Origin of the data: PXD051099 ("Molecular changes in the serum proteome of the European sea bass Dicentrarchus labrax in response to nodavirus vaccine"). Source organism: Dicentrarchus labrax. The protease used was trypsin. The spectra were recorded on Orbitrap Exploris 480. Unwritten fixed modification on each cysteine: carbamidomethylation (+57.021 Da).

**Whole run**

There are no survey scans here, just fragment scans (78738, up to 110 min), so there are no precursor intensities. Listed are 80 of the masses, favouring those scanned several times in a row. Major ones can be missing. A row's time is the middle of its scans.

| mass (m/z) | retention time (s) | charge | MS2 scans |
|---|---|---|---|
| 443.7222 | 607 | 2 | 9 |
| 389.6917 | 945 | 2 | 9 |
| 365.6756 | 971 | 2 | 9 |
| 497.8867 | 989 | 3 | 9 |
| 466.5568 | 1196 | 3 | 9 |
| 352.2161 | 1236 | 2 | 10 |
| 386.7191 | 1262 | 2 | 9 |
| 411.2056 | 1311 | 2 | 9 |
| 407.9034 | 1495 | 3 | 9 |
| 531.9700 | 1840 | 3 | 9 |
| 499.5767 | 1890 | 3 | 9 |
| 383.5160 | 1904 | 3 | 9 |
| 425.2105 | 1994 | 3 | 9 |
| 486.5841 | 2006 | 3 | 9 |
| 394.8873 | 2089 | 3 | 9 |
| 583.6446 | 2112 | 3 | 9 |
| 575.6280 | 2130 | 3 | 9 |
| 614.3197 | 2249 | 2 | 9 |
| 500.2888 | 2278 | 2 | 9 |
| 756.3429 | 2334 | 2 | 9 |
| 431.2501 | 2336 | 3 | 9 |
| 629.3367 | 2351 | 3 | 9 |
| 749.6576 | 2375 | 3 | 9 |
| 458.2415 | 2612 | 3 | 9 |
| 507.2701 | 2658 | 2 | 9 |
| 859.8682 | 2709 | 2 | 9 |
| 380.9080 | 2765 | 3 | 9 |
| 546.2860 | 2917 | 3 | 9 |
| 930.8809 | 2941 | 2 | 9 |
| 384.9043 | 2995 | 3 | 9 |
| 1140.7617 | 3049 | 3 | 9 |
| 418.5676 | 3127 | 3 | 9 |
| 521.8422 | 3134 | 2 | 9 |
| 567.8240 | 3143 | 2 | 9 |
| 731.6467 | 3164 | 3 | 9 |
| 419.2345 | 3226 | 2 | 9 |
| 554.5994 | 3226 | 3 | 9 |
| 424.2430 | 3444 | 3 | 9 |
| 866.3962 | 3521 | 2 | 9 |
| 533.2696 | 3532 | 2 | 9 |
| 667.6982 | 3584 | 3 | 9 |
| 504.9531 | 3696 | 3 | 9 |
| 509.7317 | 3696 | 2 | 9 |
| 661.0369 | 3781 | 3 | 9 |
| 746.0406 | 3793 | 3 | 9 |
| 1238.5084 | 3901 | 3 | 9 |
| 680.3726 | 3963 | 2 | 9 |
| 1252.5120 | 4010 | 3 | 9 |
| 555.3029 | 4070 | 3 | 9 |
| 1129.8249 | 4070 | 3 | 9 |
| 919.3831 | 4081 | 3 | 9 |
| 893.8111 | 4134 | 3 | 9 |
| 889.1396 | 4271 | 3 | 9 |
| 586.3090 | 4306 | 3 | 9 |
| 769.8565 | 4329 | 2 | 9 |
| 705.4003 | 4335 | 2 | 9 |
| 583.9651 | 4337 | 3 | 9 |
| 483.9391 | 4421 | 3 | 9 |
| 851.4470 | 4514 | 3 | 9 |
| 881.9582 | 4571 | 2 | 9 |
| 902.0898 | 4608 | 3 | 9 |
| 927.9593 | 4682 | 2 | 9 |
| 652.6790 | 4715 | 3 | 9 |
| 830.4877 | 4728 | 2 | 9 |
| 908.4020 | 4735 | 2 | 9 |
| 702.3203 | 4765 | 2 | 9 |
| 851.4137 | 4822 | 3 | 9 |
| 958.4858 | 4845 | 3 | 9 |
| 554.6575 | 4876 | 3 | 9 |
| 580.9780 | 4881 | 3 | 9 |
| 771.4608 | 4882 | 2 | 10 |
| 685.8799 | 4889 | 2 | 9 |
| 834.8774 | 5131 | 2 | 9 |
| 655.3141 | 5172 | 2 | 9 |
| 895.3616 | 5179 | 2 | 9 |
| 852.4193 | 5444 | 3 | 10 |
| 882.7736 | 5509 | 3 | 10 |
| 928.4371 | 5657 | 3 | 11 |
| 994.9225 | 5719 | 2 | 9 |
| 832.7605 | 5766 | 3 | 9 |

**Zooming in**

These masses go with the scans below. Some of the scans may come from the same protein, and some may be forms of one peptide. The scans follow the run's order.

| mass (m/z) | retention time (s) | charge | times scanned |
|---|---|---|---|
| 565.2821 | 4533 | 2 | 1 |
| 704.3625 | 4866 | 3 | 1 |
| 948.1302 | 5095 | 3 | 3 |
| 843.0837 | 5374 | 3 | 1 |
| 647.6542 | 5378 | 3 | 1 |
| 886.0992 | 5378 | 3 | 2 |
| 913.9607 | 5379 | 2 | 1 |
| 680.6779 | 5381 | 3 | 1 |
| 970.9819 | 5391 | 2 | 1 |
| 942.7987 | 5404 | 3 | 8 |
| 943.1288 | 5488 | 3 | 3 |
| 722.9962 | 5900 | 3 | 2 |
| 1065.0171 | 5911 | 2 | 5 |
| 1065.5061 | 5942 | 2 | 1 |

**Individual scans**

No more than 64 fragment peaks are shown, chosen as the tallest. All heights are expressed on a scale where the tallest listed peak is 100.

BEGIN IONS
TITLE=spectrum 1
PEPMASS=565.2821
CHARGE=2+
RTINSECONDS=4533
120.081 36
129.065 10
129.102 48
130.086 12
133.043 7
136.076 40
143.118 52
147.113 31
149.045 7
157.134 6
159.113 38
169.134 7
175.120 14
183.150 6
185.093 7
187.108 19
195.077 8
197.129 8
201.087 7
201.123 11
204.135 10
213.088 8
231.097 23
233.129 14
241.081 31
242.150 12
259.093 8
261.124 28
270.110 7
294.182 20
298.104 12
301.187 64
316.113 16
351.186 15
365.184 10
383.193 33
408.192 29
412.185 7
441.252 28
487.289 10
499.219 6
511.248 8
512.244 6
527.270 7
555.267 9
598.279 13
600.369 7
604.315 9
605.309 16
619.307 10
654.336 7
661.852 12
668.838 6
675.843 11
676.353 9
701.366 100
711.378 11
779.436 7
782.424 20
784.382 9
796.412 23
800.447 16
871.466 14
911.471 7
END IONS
Ranked matches:
  EEGIPYFFK (confidence 0.99)
Protein: Hemopexin (D5A7I0)
Peak labels:
147.113  y1
294.182  y2
441.252  y3
604.315  y4
701.366  y5
351.186  y5(2+)
871.466  y7
259.093  b2
316.113  b3
129.102  y1-H2O
130.086  y1-NH3
241.081  b2-H2O
298.104  b3-H2O
231.097  a2
408.192  internal-PYF
120.081  imm F
136.076  imm Y

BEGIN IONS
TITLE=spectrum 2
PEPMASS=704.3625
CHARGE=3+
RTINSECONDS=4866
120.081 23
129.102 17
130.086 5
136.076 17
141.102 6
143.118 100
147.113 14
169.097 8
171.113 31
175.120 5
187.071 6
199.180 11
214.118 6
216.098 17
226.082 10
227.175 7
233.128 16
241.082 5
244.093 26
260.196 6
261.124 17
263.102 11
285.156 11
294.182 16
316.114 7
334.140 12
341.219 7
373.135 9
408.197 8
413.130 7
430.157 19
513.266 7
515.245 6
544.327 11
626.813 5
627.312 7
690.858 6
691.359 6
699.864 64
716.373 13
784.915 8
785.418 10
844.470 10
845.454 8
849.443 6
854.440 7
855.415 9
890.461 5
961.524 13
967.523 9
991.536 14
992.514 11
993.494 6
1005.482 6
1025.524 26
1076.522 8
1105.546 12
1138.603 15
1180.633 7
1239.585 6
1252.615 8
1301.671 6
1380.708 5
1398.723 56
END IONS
Ranked matches:
  AVNEEGIPYFFKGDHLFK (confidence 0.90)
Protein: Hemopexin (D5A7I0)
Peak labels:
147.113  y1
294.182  y2
544.327  y4
716.373  y6
844.470  y7
991.536  y8
1138.603  y9
1301.671  y10
1398.723  y11
699.864  y11(2+)
784.915  y13(2+)
849.443  y14(2+)
171.113  b2
285.156  b3
129.102  y1-H2O
130.086  y1-NH3
1380.708  y11-H2O
690.858  y11-H2O(2+)
143.118  a2
187.071  internal-EG
214.118  internal-VN
216.098  internal-NE-CO
226.082  internal-NE-H2O
233.128  internal-PY-CO
244.093  internal-NE
261.124  internal-PY
316.114  internal-EEG
373.135  internal-NEE
430.157  internal-NEEG
120.081  imm F
136.076  imm Y
691.359  y11-H2O(2+) isotope
785.418  y13(2+) isotope

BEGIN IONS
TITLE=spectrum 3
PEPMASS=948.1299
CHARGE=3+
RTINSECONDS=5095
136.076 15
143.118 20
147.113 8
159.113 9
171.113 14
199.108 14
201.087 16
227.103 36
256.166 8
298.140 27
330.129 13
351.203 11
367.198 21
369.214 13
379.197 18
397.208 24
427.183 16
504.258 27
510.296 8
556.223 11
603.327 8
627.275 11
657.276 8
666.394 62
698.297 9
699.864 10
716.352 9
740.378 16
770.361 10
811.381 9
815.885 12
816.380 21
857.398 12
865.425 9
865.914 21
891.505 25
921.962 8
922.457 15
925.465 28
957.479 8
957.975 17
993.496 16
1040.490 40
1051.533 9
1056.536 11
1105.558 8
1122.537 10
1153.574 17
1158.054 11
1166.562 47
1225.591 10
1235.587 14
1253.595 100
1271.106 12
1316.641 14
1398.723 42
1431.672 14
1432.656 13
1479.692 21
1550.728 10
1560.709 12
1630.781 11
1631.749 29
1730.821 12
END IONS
Compared with scan 2, this peptide measures about 731.30 Da heavier. The peaks in common include that scan's y1, y11 and y11(2+).
Ranked matches:
  GLEM[Oxidation]DAVAVNEEGIPYFFKGDHLFK (confidence 0.60)
  something unlisted (confidence 0.40)
Protein: Hemopexin (D5A7I0), if the peptide is right
Peak labels:
147.113  y1
1398.723  y11
699.864  y11(2+)
1105.558  y19(2+)
171.113  b2
143.118  a2
136.076  imm Y

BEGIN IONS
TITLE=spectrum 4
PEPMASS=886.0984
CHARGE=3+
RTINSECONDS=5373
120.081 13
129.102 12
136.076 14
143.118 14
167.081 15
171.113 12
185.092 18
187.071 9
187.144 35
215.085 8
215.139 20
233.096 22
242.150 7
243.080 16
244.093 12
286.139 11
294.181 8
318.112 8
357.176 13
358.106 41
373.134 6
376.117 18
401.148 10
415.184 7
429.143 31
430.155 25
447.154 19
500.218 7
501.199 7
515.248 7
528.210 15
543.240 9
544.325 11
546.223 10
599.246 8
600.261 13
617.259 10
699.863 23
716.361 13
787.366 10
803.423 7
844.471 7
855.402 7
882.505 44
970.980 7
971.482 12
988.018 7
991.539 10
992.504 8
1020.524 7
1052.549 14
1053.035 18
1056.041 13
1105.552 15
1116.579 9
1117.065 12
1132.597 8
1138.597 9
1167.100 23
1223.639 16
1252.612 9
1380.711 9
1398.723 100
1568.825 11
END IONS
Relative to scan 2, this peptide measures about 545.21 Da heavier. The peaks in common include that scan's y2, y4, y6, y7, y8, y9, y11 and y11(2+).
Ranked matches:
  EMDAVAVNEEGIPYFFKGDHLFK (confidence 0.99)
Protein: Hemopexin (D5A7I0)
Peak labels:
294.181  y2
544.325  y4
716.361  y6
844.471  y7
991.539  y8
1138.597  y9
1398.723  y11
699.863  y11(2+)
1568.825  y13
970.980  y16(2+)
1020.524  y17(2+)
1056.041  y18(2+)
1105.552  y19(2+)
376.117  b3
447.154  b4
546.223  b5
617.259  b6
129.102  y1-H2O
1380.711  y11-H2O
243.080  b2-H2O
358.106  b3-H2O
429.143  b4-H2O
528.210  b5-H2O
599.246  b6-H2O
233.096  a2
143.118  internal-AV-CO
171.113  internal-AV
187.071  internal-DA
242.150  internal-AVA
244.093  internal-NE
286.139  internal-DAV
318.112  internal-MDA
357.176  internal-DAVA
373.134  internal-NEE
430.155  internal-NEEG
120.081  imm F
136.076  imm Y
971.482  y16(2+) isotope

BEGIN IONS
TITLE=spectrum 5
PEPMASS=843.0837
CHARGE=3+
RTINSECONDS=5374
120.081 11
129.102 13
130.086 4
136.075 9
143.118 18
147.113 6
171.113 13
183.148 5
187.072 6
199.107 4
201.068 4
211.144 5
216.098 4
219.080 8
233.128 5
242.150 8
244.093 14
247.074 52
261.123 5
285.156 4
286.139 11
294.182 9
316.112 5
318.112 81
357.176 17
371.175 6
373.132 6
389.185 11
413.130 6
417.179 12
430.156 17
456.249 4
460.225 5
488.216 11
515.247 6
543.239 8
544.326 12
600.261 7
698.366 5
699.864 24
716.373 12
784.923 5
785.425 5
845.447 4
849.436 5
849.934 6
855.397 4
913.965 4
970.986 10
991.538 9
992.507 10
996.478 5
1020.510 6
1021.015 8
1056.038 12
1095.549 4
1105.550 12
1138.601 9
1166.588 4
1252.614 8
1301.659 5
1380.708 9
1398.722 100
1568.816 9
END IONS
Relative to scan 4, the neutral mass is about 129.04 Da lighter. The peaks in common include scan 4's y9, y11, y11(2+), y13, y16(2+), y17(2+), y18(2+) and y19(2+). Moved by the same mass: scan 4's b3 to 247.074 (b2 here), b4 to 318.112 (b3 here), b5 to 417.179 (b4 here), b6 to 488.216 (b5 here).
Ranked matches:
  MDAVAVNEEGIPYFFKGDHLFK (confidence 0.99)
Protein: Hemopexin (D5A7I0)
Peak labels:
147.113  y1
294.182  y2
544.326  y4
716.373  y6
991.538  y8
1138.601  y9
1301.659  y10
1398.722  y11
699.864  y11(2+)
1568.816  y13
784.923  y13(2+)
849.436  y14(2+)
913.965  y15(2+)
970.986  y16(2+)
1020.510  y17(2+)
1056.038  y18(2+)
1105.550  y19(2+)
247.074  b2
318.112  b3
417.179  b4
488.216  b5
129.102  y1-H2O
130.086  y1-NH3
698.366  y6-H2O
1380.708  y11-H2O
219.080  a2
389.185  a4
460.225  a5
143.118  internal-AV-CO
171.113  internal-AV
183.148  internal-IP-CO
187.072  internal-DA
211.144  internal-IP
216.098  internal-NE-CO
233.128  internal-PY-CO
242.150  internal-AVA
244.093  internal-NE
261.123  internal-PY
285.156  internal-AVN
286.139  internal-DAV
316.112  internal-EEG
357.176  internal-DAVA
373.132  internal-NEE
430.156  internal-NEEG
120.081  imm F
136.075  imm Y
785.425  y13(2+) isotope
849.934  y14(2+) isotope
1021.015  y17(2+) isotope

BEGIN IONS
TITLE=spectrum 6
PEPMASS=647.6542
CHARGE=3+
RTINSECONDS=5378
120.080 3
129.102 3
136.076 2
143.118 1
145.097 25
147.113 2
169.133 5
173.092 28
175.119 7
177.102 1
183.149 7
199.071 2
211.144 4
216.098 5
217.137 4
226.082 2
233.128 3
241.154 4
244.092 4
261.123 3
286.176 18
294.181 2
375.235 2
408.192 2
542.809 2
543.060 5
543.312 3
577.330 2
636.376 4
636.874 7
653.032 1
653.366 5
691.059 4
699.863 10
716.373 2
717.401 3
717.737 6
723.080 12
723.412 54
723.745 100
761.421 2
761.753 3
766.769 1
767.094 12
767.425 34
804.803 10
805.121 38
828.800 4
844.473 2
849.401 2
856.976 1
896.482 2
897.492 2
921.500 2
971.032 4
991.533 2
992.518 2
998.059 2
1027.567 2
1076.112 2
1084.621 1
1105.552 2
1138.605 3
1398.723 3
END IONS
Relative to scan 2, this peptide measures about 170.12 Da lighter. The peaks in common include that scan's y1, y2, y6, y7, y8, y9, y11 and y11(2+).
Ranked matches:
  NEEGIPYFFKGDHLFK (confidence 0.90)
Protein: Hemopexin (D5A7I0)
Peak labels:
147.113  y1
294.181  y2
716.373  y6
844.473  y7
991.533  y8
1138.605  y9
1398.723  y11
699.863  y11(2+)
244.092  b2
129.102  y1-H2O
226.082  b2-H2O
216.098  a2
120.080  imm F
136.076  imm Y

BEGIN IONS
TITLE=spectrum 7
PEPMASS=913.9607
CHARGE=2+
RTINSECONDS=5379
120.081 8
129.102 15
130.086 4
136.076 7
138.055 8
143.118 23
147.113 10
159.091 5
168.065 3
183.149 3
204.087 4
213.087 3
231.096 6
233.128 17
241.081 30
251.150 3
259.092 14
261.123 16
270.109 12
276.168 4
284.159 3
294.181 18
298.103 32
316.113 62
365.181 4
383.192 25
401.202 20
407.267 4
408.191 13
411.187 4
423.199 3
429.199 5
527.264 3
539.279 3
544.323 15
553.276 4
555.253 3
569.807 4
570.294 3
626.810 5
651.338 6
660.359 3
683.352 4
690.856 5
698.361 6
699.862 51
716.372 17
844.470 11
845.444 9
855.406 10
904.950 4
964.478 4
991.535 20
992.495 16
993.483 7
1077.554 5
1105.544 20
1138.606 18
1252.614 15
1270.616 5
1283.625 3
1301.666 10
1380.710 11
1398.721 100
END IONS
Against scan 6, the neutral mass is about 114.03 Da lighter. The peaks in common include that scan's y1, y2, y6, y7, y8, y9, y11 and y11(2+).
Ranked matches:
  EEGIPYFFKGDHLFK (confidence 0.99)
Protein: Hemopexin (D5A7I0)
Peak labels:
147.113  y1
294.181  y2
407.267  y3
544.323  y4
716.372  y6
844.470  y7
991.535  y8
1138.606  y9
569.807  y9(2+)
1301.666  y10
651.338  y10(2+)
1398.721  y11
699.862  y11(2+)
259.092  b2
316.113  b3
429.199  b4
129.102  y1-H2O
130.086  y1-NH3
276.168  y2-H2O
698.361  y6-H2O
1380.710  y11-H2O
690.856  y11-H2O(2+)
241.081  b2-H2O
298.103  b3-H2O
411.187  b4-H2O
231.096  a2
401.202  a4
904.950  precursor-H2O(2+)
233.128  internal-PY-CO
251.150  internal-HL
261.123  internal-PY
408.191  internal-PYF
423.199  internal-GDHL
683.352  internal-PYFFK
120.081  imm F
136.076  imm Y

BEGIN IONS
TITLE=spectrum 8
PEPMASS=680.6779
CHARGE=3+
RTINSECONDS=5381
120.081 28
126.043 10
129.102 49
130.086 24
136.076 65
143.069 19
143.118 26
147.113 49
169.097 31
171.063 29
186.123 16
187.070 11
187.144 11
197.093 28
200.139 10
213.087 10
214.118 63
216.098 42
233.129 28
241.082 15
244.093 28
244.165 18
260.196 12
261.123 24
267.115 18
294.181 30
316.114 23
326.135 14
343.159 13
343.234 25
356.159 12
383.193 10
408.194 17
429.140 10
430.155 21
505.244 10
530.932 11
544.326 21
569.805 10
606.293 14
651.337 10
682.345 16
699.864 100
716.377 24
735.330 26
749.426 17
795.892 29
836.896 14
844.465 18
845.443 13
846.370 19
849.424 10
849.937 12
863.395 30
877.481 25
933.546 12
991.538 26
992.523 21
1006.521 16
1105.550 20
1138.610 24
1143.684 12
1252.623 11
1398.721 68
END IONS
Against scan 2, the neutral mass is about 71.05 Da lighter. The peaks in common include scan 2's y2, y4, y6, y7, y8, y9, y11 and y11(2+).
Ranked matches:
  VNEEGIPYFFKGDHLFK (confidence 0.99)
Protein: Hemopexin (D5A7I0)
Peak labels:
147.113  y1
294.181  y2
544.326  y4
716.377  y6
844.465  y7
991.538  y8
1138.610  y9
569.805  y9(2+)
651.337  y10(2+)
1398.721  y11
699.864  y11(2+)
214.118  b2
343.159  b3
129.102  y1-H2O
130.086  y1-NH3
197.093  b2-NH3
326.135  b3-NH3
682.345  b12-H2O(2+)
186.123  a2
187.070  internal-EG
216.098  internal-NE-CO
233.129  internal-PY-CO
244.093  internal-NE
261.123  internal-PY
316.114  internal-EEG
408.194  internal-PYF
430.155  internal-NEEG
120.081  imm F
136.076  imm Y

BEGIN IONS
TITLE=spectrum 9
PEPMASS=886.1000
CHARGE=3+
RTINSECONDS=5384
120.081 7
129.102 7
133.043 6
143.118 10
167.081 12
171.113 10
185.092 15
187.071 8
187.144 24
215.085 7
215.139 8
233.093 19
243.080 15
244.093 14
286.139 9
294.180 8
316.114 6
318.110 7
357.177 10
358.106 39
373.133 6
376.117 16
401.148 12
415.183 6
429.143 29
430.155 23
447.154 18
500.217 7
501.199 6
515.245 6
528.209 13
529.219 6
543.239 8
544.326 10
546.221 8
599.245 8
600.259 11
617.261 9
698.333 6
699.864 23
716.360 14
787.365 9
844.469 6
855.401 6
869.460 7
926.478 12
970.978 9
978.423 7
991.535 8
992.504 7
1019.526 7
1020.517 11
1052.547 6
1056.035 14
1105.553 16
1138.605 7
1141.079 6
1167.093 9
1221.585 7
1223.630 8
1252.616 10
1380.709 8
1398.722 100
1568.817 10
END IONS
The same precursor as scan 4 and at about the same time. Recurring here: scan 4's y7, y8, y9, y11, y11(2+), y13, y17(2+) and y18(2+).
Ranked matches:
  EMDAVAVNEEGIPYFFKGDHLFK (confidence 0.99)
Protein: Hemopexin (D5A7I0)
Peak labels:
294.180  y2
544.326  y4
844.469  y7
991.535  y8
1138.605  y9
1398.722  y11
699.864  y11(2+)
1568.817  y13
1020.517  y17(2+)
1056.035  y18(2+)
1141.079  y20(2+)
376.117  b3
447.154  b4
546.221  b5
617.261  b6
129.102  y1-H2O
1380.709  y11-H2O
243.080  b2-H2O
358.106  b3-H2O
429.143  b4-H2O
528.209  b5-H2O
599.245  b6-H2O
233.093  a2
143.118  internal-AV-CO
171.113  internal-AV
187.071  internal-DA
244.093  internal-NE
286.139  internal-DAV
316.114  internal-EEG
318.110  internal-MDA
357.177  internal-DAVA
373.133  internal-NEE
430.155  internal-NEEG
120.081  imm F

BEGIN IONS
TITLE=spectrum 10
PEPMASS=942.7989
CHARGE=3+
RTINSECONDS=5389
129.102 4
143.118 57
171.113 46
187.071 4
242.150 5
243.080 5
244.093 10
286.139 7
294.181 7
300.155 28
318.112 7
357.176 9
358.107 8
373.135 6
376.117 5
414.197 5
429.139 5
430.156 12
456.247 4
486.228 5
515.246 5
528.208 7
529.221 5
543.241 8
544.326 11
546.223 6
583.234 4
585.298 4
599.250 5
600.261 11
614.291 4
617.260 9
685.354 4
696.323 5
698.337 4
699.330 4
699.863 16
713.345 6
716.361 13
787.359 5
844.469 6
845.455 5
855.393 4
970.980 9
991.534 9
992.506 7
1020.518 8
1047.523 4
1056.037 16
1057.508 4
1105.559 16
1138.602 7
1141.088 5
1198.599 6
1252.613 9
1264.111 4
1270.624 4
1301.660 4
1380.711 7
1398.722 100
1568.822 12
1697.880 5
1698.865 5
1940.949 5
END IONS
Relative to scan 9, the neutral mass is about 170.10 Da heavier. Shared peaks include scan 9's y8, y9, y11, y11(2+), y13, y17(2+), y18(2+) and y20(2+). Moved by the same mass: that scan's b3 to 546.223 (b5 here), b4 to 617.260 (b6 here), b6 to 787.359 (b8 here).
Ranked matches:
  GLEMDAVAVNEEGIPYFFKGDHLFK (confidence 0.99)
Protein: Hemopexin (D5A7I0)
Peak labels:
294.181  y2
544.326  y4
844.469  y7
991.534  y8
1138.602  y9
1301.660  y10
1398.722  y11
699.863  y11(2+)
1568.822  y13
1697.880  y14
1940.949  y16
970.980  y16(2+)
1020.518  y17(2+)
1056.037  y18(2+)
1105.559  y19(2+)
1141.088  y20(2+)
1198.599  y21(2+)
1264.111  y22(2+)
171.113  b2
300.155  b3
546.223  b5
617.260  b6
787.359  b8
129.102  y1-H2O
1380.711  y11-H2O
1047.523  y18-NH3(2+)
528.208  b5-H2O
599.250  b6-H2O
143.118  a2
187.071  internal-DA
242.150  internal-AVA
244.093  internal-NE
286.139  internal-DAV
318.112  internal-MDA
357.176  internal-DAVA
358.107  internal-EMD-H2O
373.135  internal-NEE
376.117  internal-EMD
414.197  internal-AVNE
430.156  internal-NEEG

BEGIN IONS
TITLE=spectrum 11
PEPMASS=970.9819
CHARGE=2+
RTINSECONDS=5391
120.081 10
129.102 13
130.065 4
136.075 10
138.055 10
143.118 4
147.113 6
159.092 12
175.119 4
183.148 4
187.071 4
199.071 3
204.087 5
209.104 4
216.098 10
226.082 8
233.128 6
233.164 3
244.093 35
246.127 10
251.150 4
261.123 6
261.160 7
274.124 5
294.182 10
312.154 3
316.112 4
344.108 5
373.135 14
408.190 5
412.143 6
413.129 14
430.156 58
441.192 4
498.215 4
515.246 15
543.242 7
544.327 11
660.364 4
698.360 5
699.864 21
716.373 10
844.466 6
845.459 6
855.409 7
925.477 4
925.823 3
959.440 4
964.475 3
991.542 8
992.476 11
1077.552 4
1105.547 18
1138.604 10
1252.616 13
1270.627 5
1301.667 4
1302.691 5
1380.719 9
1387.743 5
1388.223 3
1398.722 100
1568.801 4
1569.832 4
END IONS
The same neutral mass as scan 6, in a different charge state and at about the same time. The peaks in common include scan 6's y1, y2, y6, y7, y8, y9, y11 and y11(2+).
Ranked matches:
  NEEGIPYFFKGDHLFK (confidence 0.99)
Protein: Hemopexin (D5A7I0)
Peak labels:
147.113  y1
294.182  y2
544.327  y4
716.373  y6
844.466  y7
991.542  y8
1138.604  y9
1301.667  y10
1398.722  y11
699.864  y11(2+)
244.093  b2
373.135  b3
430.156  b4
543.242  b5
129.102  y1-H2O
698.360  y6-H2O
1380.719  y11-H2O
226.082  b2-H2O
412.143  b4-H2O
413.129  b4-NH3
216.098  a2
515.246  a5
187.071  internal-EG
233.128  internal-PY-CO
233.164  internal-LF-CO
251.150  internal-HL
261.123  internal-PY
261.160  internal-LF
316.112  internal-EEG
408.190  internal-PYF
120.081  imm F
136.075  imm Y

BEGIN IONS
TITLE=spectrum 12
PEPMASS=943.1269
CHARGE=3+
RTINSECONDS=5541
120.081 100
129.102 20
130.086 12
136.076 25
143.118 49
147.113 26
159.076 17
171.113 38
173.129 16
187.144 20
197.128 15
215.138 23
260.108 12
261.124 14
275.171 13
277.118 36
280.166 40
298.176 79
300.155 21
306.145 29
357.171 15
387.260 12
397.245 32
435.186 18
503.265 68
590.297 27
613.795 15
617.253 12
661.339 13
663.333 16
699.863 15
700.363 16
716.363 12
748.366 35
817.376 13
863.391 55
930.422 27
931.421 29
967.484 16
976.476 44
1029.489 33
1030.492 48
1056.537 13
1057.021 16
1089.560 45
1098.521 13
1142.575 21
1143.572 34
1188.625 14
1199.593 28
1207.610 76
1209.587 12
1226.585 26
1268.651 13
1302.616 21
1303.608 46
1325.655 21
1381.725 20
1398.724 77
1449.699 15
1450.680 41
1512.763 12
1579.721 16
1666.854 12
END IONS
Against scan 10, this peptide measures about 0.98 Da heavier. Recurring here: that scan's b2, b3, b6, y11 and y11(2+). Moved by the same mass, divided by the ion's charge: that scan's y18(2+) to 1056.537.
Ranked matches:
  GLEMDAVAVN[Deamidated]EEGIPYFFKGDHLFK (confidence 0.75)
  something unlisted (confidence 0.25)
Protein: Hemopexin (D5A7I0), if the peptide is right
Peak labels:
147.113  y1
716.363  y6
1398.724  y11
699.863  y11(2+)
1056.537  y18(2+)
171.113  b2
300.155  b3
617.253  b6
129.102  y1-H2O
130.086  y1-NH3
143.118  a2
120.081  imm F
136.076  imm Y
700.363  y11(2+) isotope

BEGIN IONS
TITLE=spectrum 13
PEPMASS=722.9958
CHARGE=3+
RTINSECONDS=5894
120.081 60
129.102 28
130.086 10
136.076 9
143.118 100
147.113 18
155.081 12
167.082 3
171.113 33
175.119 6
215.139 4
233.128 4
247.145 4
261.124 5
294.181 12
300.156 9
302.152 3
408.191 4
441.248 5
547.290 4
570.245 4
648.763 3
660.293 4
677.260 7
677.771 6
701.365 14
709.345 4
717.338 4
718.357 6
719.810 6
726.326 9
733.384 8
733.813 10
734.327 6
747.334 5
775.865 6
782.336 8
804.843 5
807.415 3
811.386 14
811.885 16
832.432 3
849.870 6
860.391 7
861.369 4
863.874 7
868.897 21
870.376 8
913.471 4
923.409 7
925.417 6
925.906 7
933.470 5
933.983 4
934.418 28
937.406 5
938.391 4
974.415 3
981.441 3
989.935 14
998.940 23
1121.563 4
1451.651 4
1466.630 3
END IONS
Relative to scan 10, the neutral mass is about 659.41 Da lighter. Recurring here: scan 10's b2, b3 and y2. Shifted by that mass, divided by the ion's charge: scan 10's y18(2+) to 726.326 (y12(2+) here), y19(2+) to 775.865 (y13(2+) here), y20(2+) to 811.386 (y14(2+) here), y21(2+) to 868.897 (y15(2+) here), y22(2+) to 934.418 (y16(2+) here).
Ranked matches:
  GLEMDAVAVNEEGIPYFFK, carrying a calcium ion in place of two protons (+37.947 Da) at an undetermined site (confidence 0.90)
Protein: Hemopexin (D5A7I0)
Peak labels:
147.113  y1
294.181  y2
441.248  y3
701.365  y5
1451.651  y12
726.326  y12(2+)
775.865  y13(2+)
811.386  y14(2+)
868.897  y15(2+)
934.418  y16(2+)
998.940  y17(2+)
171.113  b2
300.156  b3
129.102  y1-H2O
130.086  y1-NH3
860.391  y15-NH3(2+)
925.417  y16-H2O(2+)
925.906  y16-NH3(2+)
989.935  y17-H2O(2+)
143.118  a2
233.128  internal-PY-CO
261.124  internal-PY
408.191  internal-PYF
120.081  imm F
136.076  imm Y
811.885  y14(2+) isotope

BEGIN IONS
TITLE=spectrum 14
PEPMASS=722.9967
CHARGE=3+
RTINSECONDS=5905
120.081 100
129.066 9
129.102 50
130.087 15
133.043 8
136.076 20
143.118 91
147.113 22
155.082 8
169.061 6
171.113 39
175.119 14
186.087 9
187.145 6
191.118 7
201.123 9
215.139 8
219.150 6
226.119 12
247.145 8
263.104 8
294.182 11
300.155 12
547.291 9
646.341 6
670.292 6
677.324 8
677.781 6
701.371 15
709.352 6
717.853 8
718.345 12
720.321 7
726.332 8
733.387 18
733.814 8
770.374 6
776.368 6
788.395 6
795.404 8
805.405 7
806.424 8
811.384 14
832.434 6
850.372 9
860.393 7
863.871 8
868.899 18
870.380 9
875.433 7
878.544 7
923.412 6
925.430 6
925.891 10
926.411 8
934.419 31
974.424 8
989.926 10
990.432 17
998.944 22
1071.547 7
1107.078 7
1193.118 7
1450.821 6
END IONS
Ranked matches:
  GLEMDAVAVNEEGIPYFFK with a calcium ion in place of two protons (+37.947 Da) (unlocalised) (confidence 0.40)
  something unlisted (confidence 0.60)
Protein: Hemopexin (D5A7I0), if the peptide is right
Peak labels:
147.113  y1
294.182  y2
701.371  y5
726.332  y12(2+)
811.384  y14(2+)
868.899  y15(2+)
934.419  y16(2+)
998.944  y17(2+)
171.113  b2
300.155  b3
129.102  y1-H2O
130.087  y1-NH3
860.393  y15-NH3(2+)
989.926  y17-H2O(2+)
990.432  y17-NH3(2+)
143.118  a2
120.081  imm F
136.076  imm Y

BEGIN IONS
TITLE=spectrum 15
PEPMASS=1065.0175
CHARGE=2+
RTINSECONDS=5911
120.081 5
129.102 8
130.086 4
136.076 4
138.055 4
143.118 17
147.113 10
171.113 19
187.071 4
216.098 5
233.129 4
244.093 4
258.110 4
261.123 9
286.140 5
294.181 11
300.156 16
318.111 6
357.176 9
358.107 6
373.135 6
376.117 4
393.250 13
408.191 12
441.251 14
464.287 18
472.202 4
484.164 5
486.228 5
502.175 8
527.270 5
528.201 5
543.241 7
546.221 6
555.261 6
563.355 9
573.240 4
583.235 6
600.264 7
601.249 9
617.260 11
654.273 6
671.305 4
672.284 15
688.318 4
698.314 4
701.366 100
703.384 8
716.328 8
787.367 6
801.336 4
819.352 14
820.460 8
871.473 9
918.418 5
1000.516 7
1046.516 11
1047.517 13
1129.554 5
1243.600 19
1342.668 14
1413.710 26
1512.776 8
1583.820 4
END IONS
Compared with scan 13, this peptide measures about 37.95 Da lighter. Shared peaks include that scan's b2, b3, y1, y2, y3 and y5. Moved by the same mass: scan 13's y12 to 1413.710.
Ranked matches:
  GLEMDAVAVNEEGIPYFFK (confidence 0.99)
Protein: Hemopexin (D5A7I0)
Peak labels:
147.113  y1
294.181  y2
441.251  y3
701.366  y5
871.473  y7
1000.516  y8
1129.554  y9
1243.600  y10
1342.668  y11
1413.710  y12
1512.776  y13
1583.820  y14
171.113  b2
300.156  b3
546.221  b5
617.260  b6
716.328  b7
787.367  b8
129.102  y1-H2O
130.086  y1-NH3
698.314  b7-H2O
143.118  a2
187.071  internal-DA
216.098  internal-NE-CO
233.129  internal-PY-CO
244.093  internal-NE
261.123  internal-PY
286.140  internal-DAV
318.111  internal-MDA
357.176  internal-DAVA
358.107  internal-EMD-H2O
373.135  internal-NEE
376.117  internal-EMD
408.191  internal-PYF
472.202  internal-VNEE
555.261  internal-PYFF
120.081  imm F
136.076  imm Y

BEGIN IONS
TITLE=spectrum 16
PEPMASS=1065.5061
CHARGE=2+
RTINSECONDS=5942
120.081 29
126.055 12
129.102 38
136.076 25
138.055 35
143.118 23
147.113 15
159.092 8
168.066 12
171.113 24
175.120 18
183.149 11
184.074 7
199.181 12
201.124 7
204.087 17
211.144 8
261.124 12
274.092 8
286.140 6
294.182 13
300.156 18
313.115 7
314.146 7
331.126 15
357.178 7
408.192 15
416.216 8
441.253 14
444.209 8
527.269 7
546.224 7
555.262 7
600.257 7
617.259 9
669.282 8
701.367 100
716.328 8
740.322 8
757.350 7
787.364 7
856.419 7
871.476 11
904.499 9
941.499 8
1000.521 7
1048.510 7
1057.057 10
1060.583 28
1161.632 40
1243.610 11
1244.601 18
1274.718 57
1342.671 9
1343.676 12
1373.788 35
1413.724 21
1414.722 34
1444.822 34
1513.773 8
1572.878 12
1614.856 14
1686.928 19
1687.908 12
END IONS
Relative to scan 15, this peptide measures about 0.98 Da heavier. Recurring here: scan 15's b7, b8, y1, y2, y3, y5, y7 and y8. Shifted by that mass: scan 15's y10 to 1244.601, y13 to 1513.773.
Ranked matches:
  GLEMDAVAVN[Deamidated]EEGIPYFFK (confidence 0.90)
Protein: Hemopexin (D5A7I0)
Peak labels:
147.113  y1
294.182  y2
441.253  y3
701.367  y5
871.476  y7
1000.521  y8
1244.601  y10
1343.676  y11
1513.773  y13
171.113  b2
300.156  b3
546.224  b5
617.259  b6
716.328  b7
787.364  b8
129.102  y1-H2O
143.118  a2
286.140  internal-DAV
357.178  internal-DAVA
408.192  internal-PYF
555.262  internal-PYFF
120.081  imm F
136.076  imm Y

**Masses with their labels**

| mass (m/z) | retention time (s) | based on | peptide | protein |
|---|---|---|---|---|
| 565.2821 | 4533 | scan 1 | EEGIPYFFK | Hemopexin (D5A7I0) |
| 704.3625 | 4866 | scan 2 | AVNEEGIPYFFKGDHLFK | Hemopexin (D5A7I0) |
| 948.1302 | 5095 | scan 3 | GLEM[Oxidation]DAVAVNEEGIPYFFKGDHLFK (uncertain) | Hemopexin (D5A7I0), if the peptide is right |
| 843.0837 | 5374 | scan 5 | MDAVAVNEEGIPYFFKGDHLFK | Hemopexin (D5A7I0) |
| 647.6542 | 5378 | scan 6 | NEEGIPYFFKGDHLFK | Hemopexin (D5A7I0) |
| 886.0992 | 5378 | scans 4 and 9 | EMDAVAVNEEGIPYFFKGDHLFK | Hemopexin (D5A7I0) |
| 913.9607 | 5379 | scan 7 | EEGIPYFFKGDHLFK | Hemopexin (D5A7I0) |
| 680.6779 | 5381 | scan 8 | VNEEGIPYFFKGDHLFK | Hemopexin (D5A7I0) |
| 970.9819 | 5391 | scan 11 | NEEGIPYFFKGDHLFK | Hemopexin (D5A7I0) |
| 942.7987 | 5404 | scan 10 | GLEMDAVAVNEEGIPYFFKGDHLFK | Hemopexin (D5A7I0) |
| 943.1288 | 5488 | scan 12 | GLEMDAVAVN[Deamidated]EEGIPYFFKGDHLFK (uncertain) | Hemopexin (D5A7I0), if the peptide is right |
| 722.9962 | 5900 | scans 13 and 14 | GLEMDAVAVNEEGIPYFFK and a calcium ion in place of two protons (+37.947 Da), position not fixed by the fragments | Hemopexin (D5A7I0) |
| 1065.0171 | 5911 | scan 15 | GLEMDAVAVNEEGIPYFFK | Hemopexin (D5A7I0) |
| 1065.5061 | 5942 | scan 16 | GLEMDAVAVN[Deamidated]EEGIPYFFK | Hemopexin (D5A7I0) |

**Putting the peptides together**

- Scans 1, 2, 4, 5, 6, 7, 8, 9, 10, 11, 13, 15 and 16: 9 peptides of Hemopexin (D5A7I0). These scans cover residues 33-57 of its 427 residues. Scans 3, 12 and 14 may belong here too.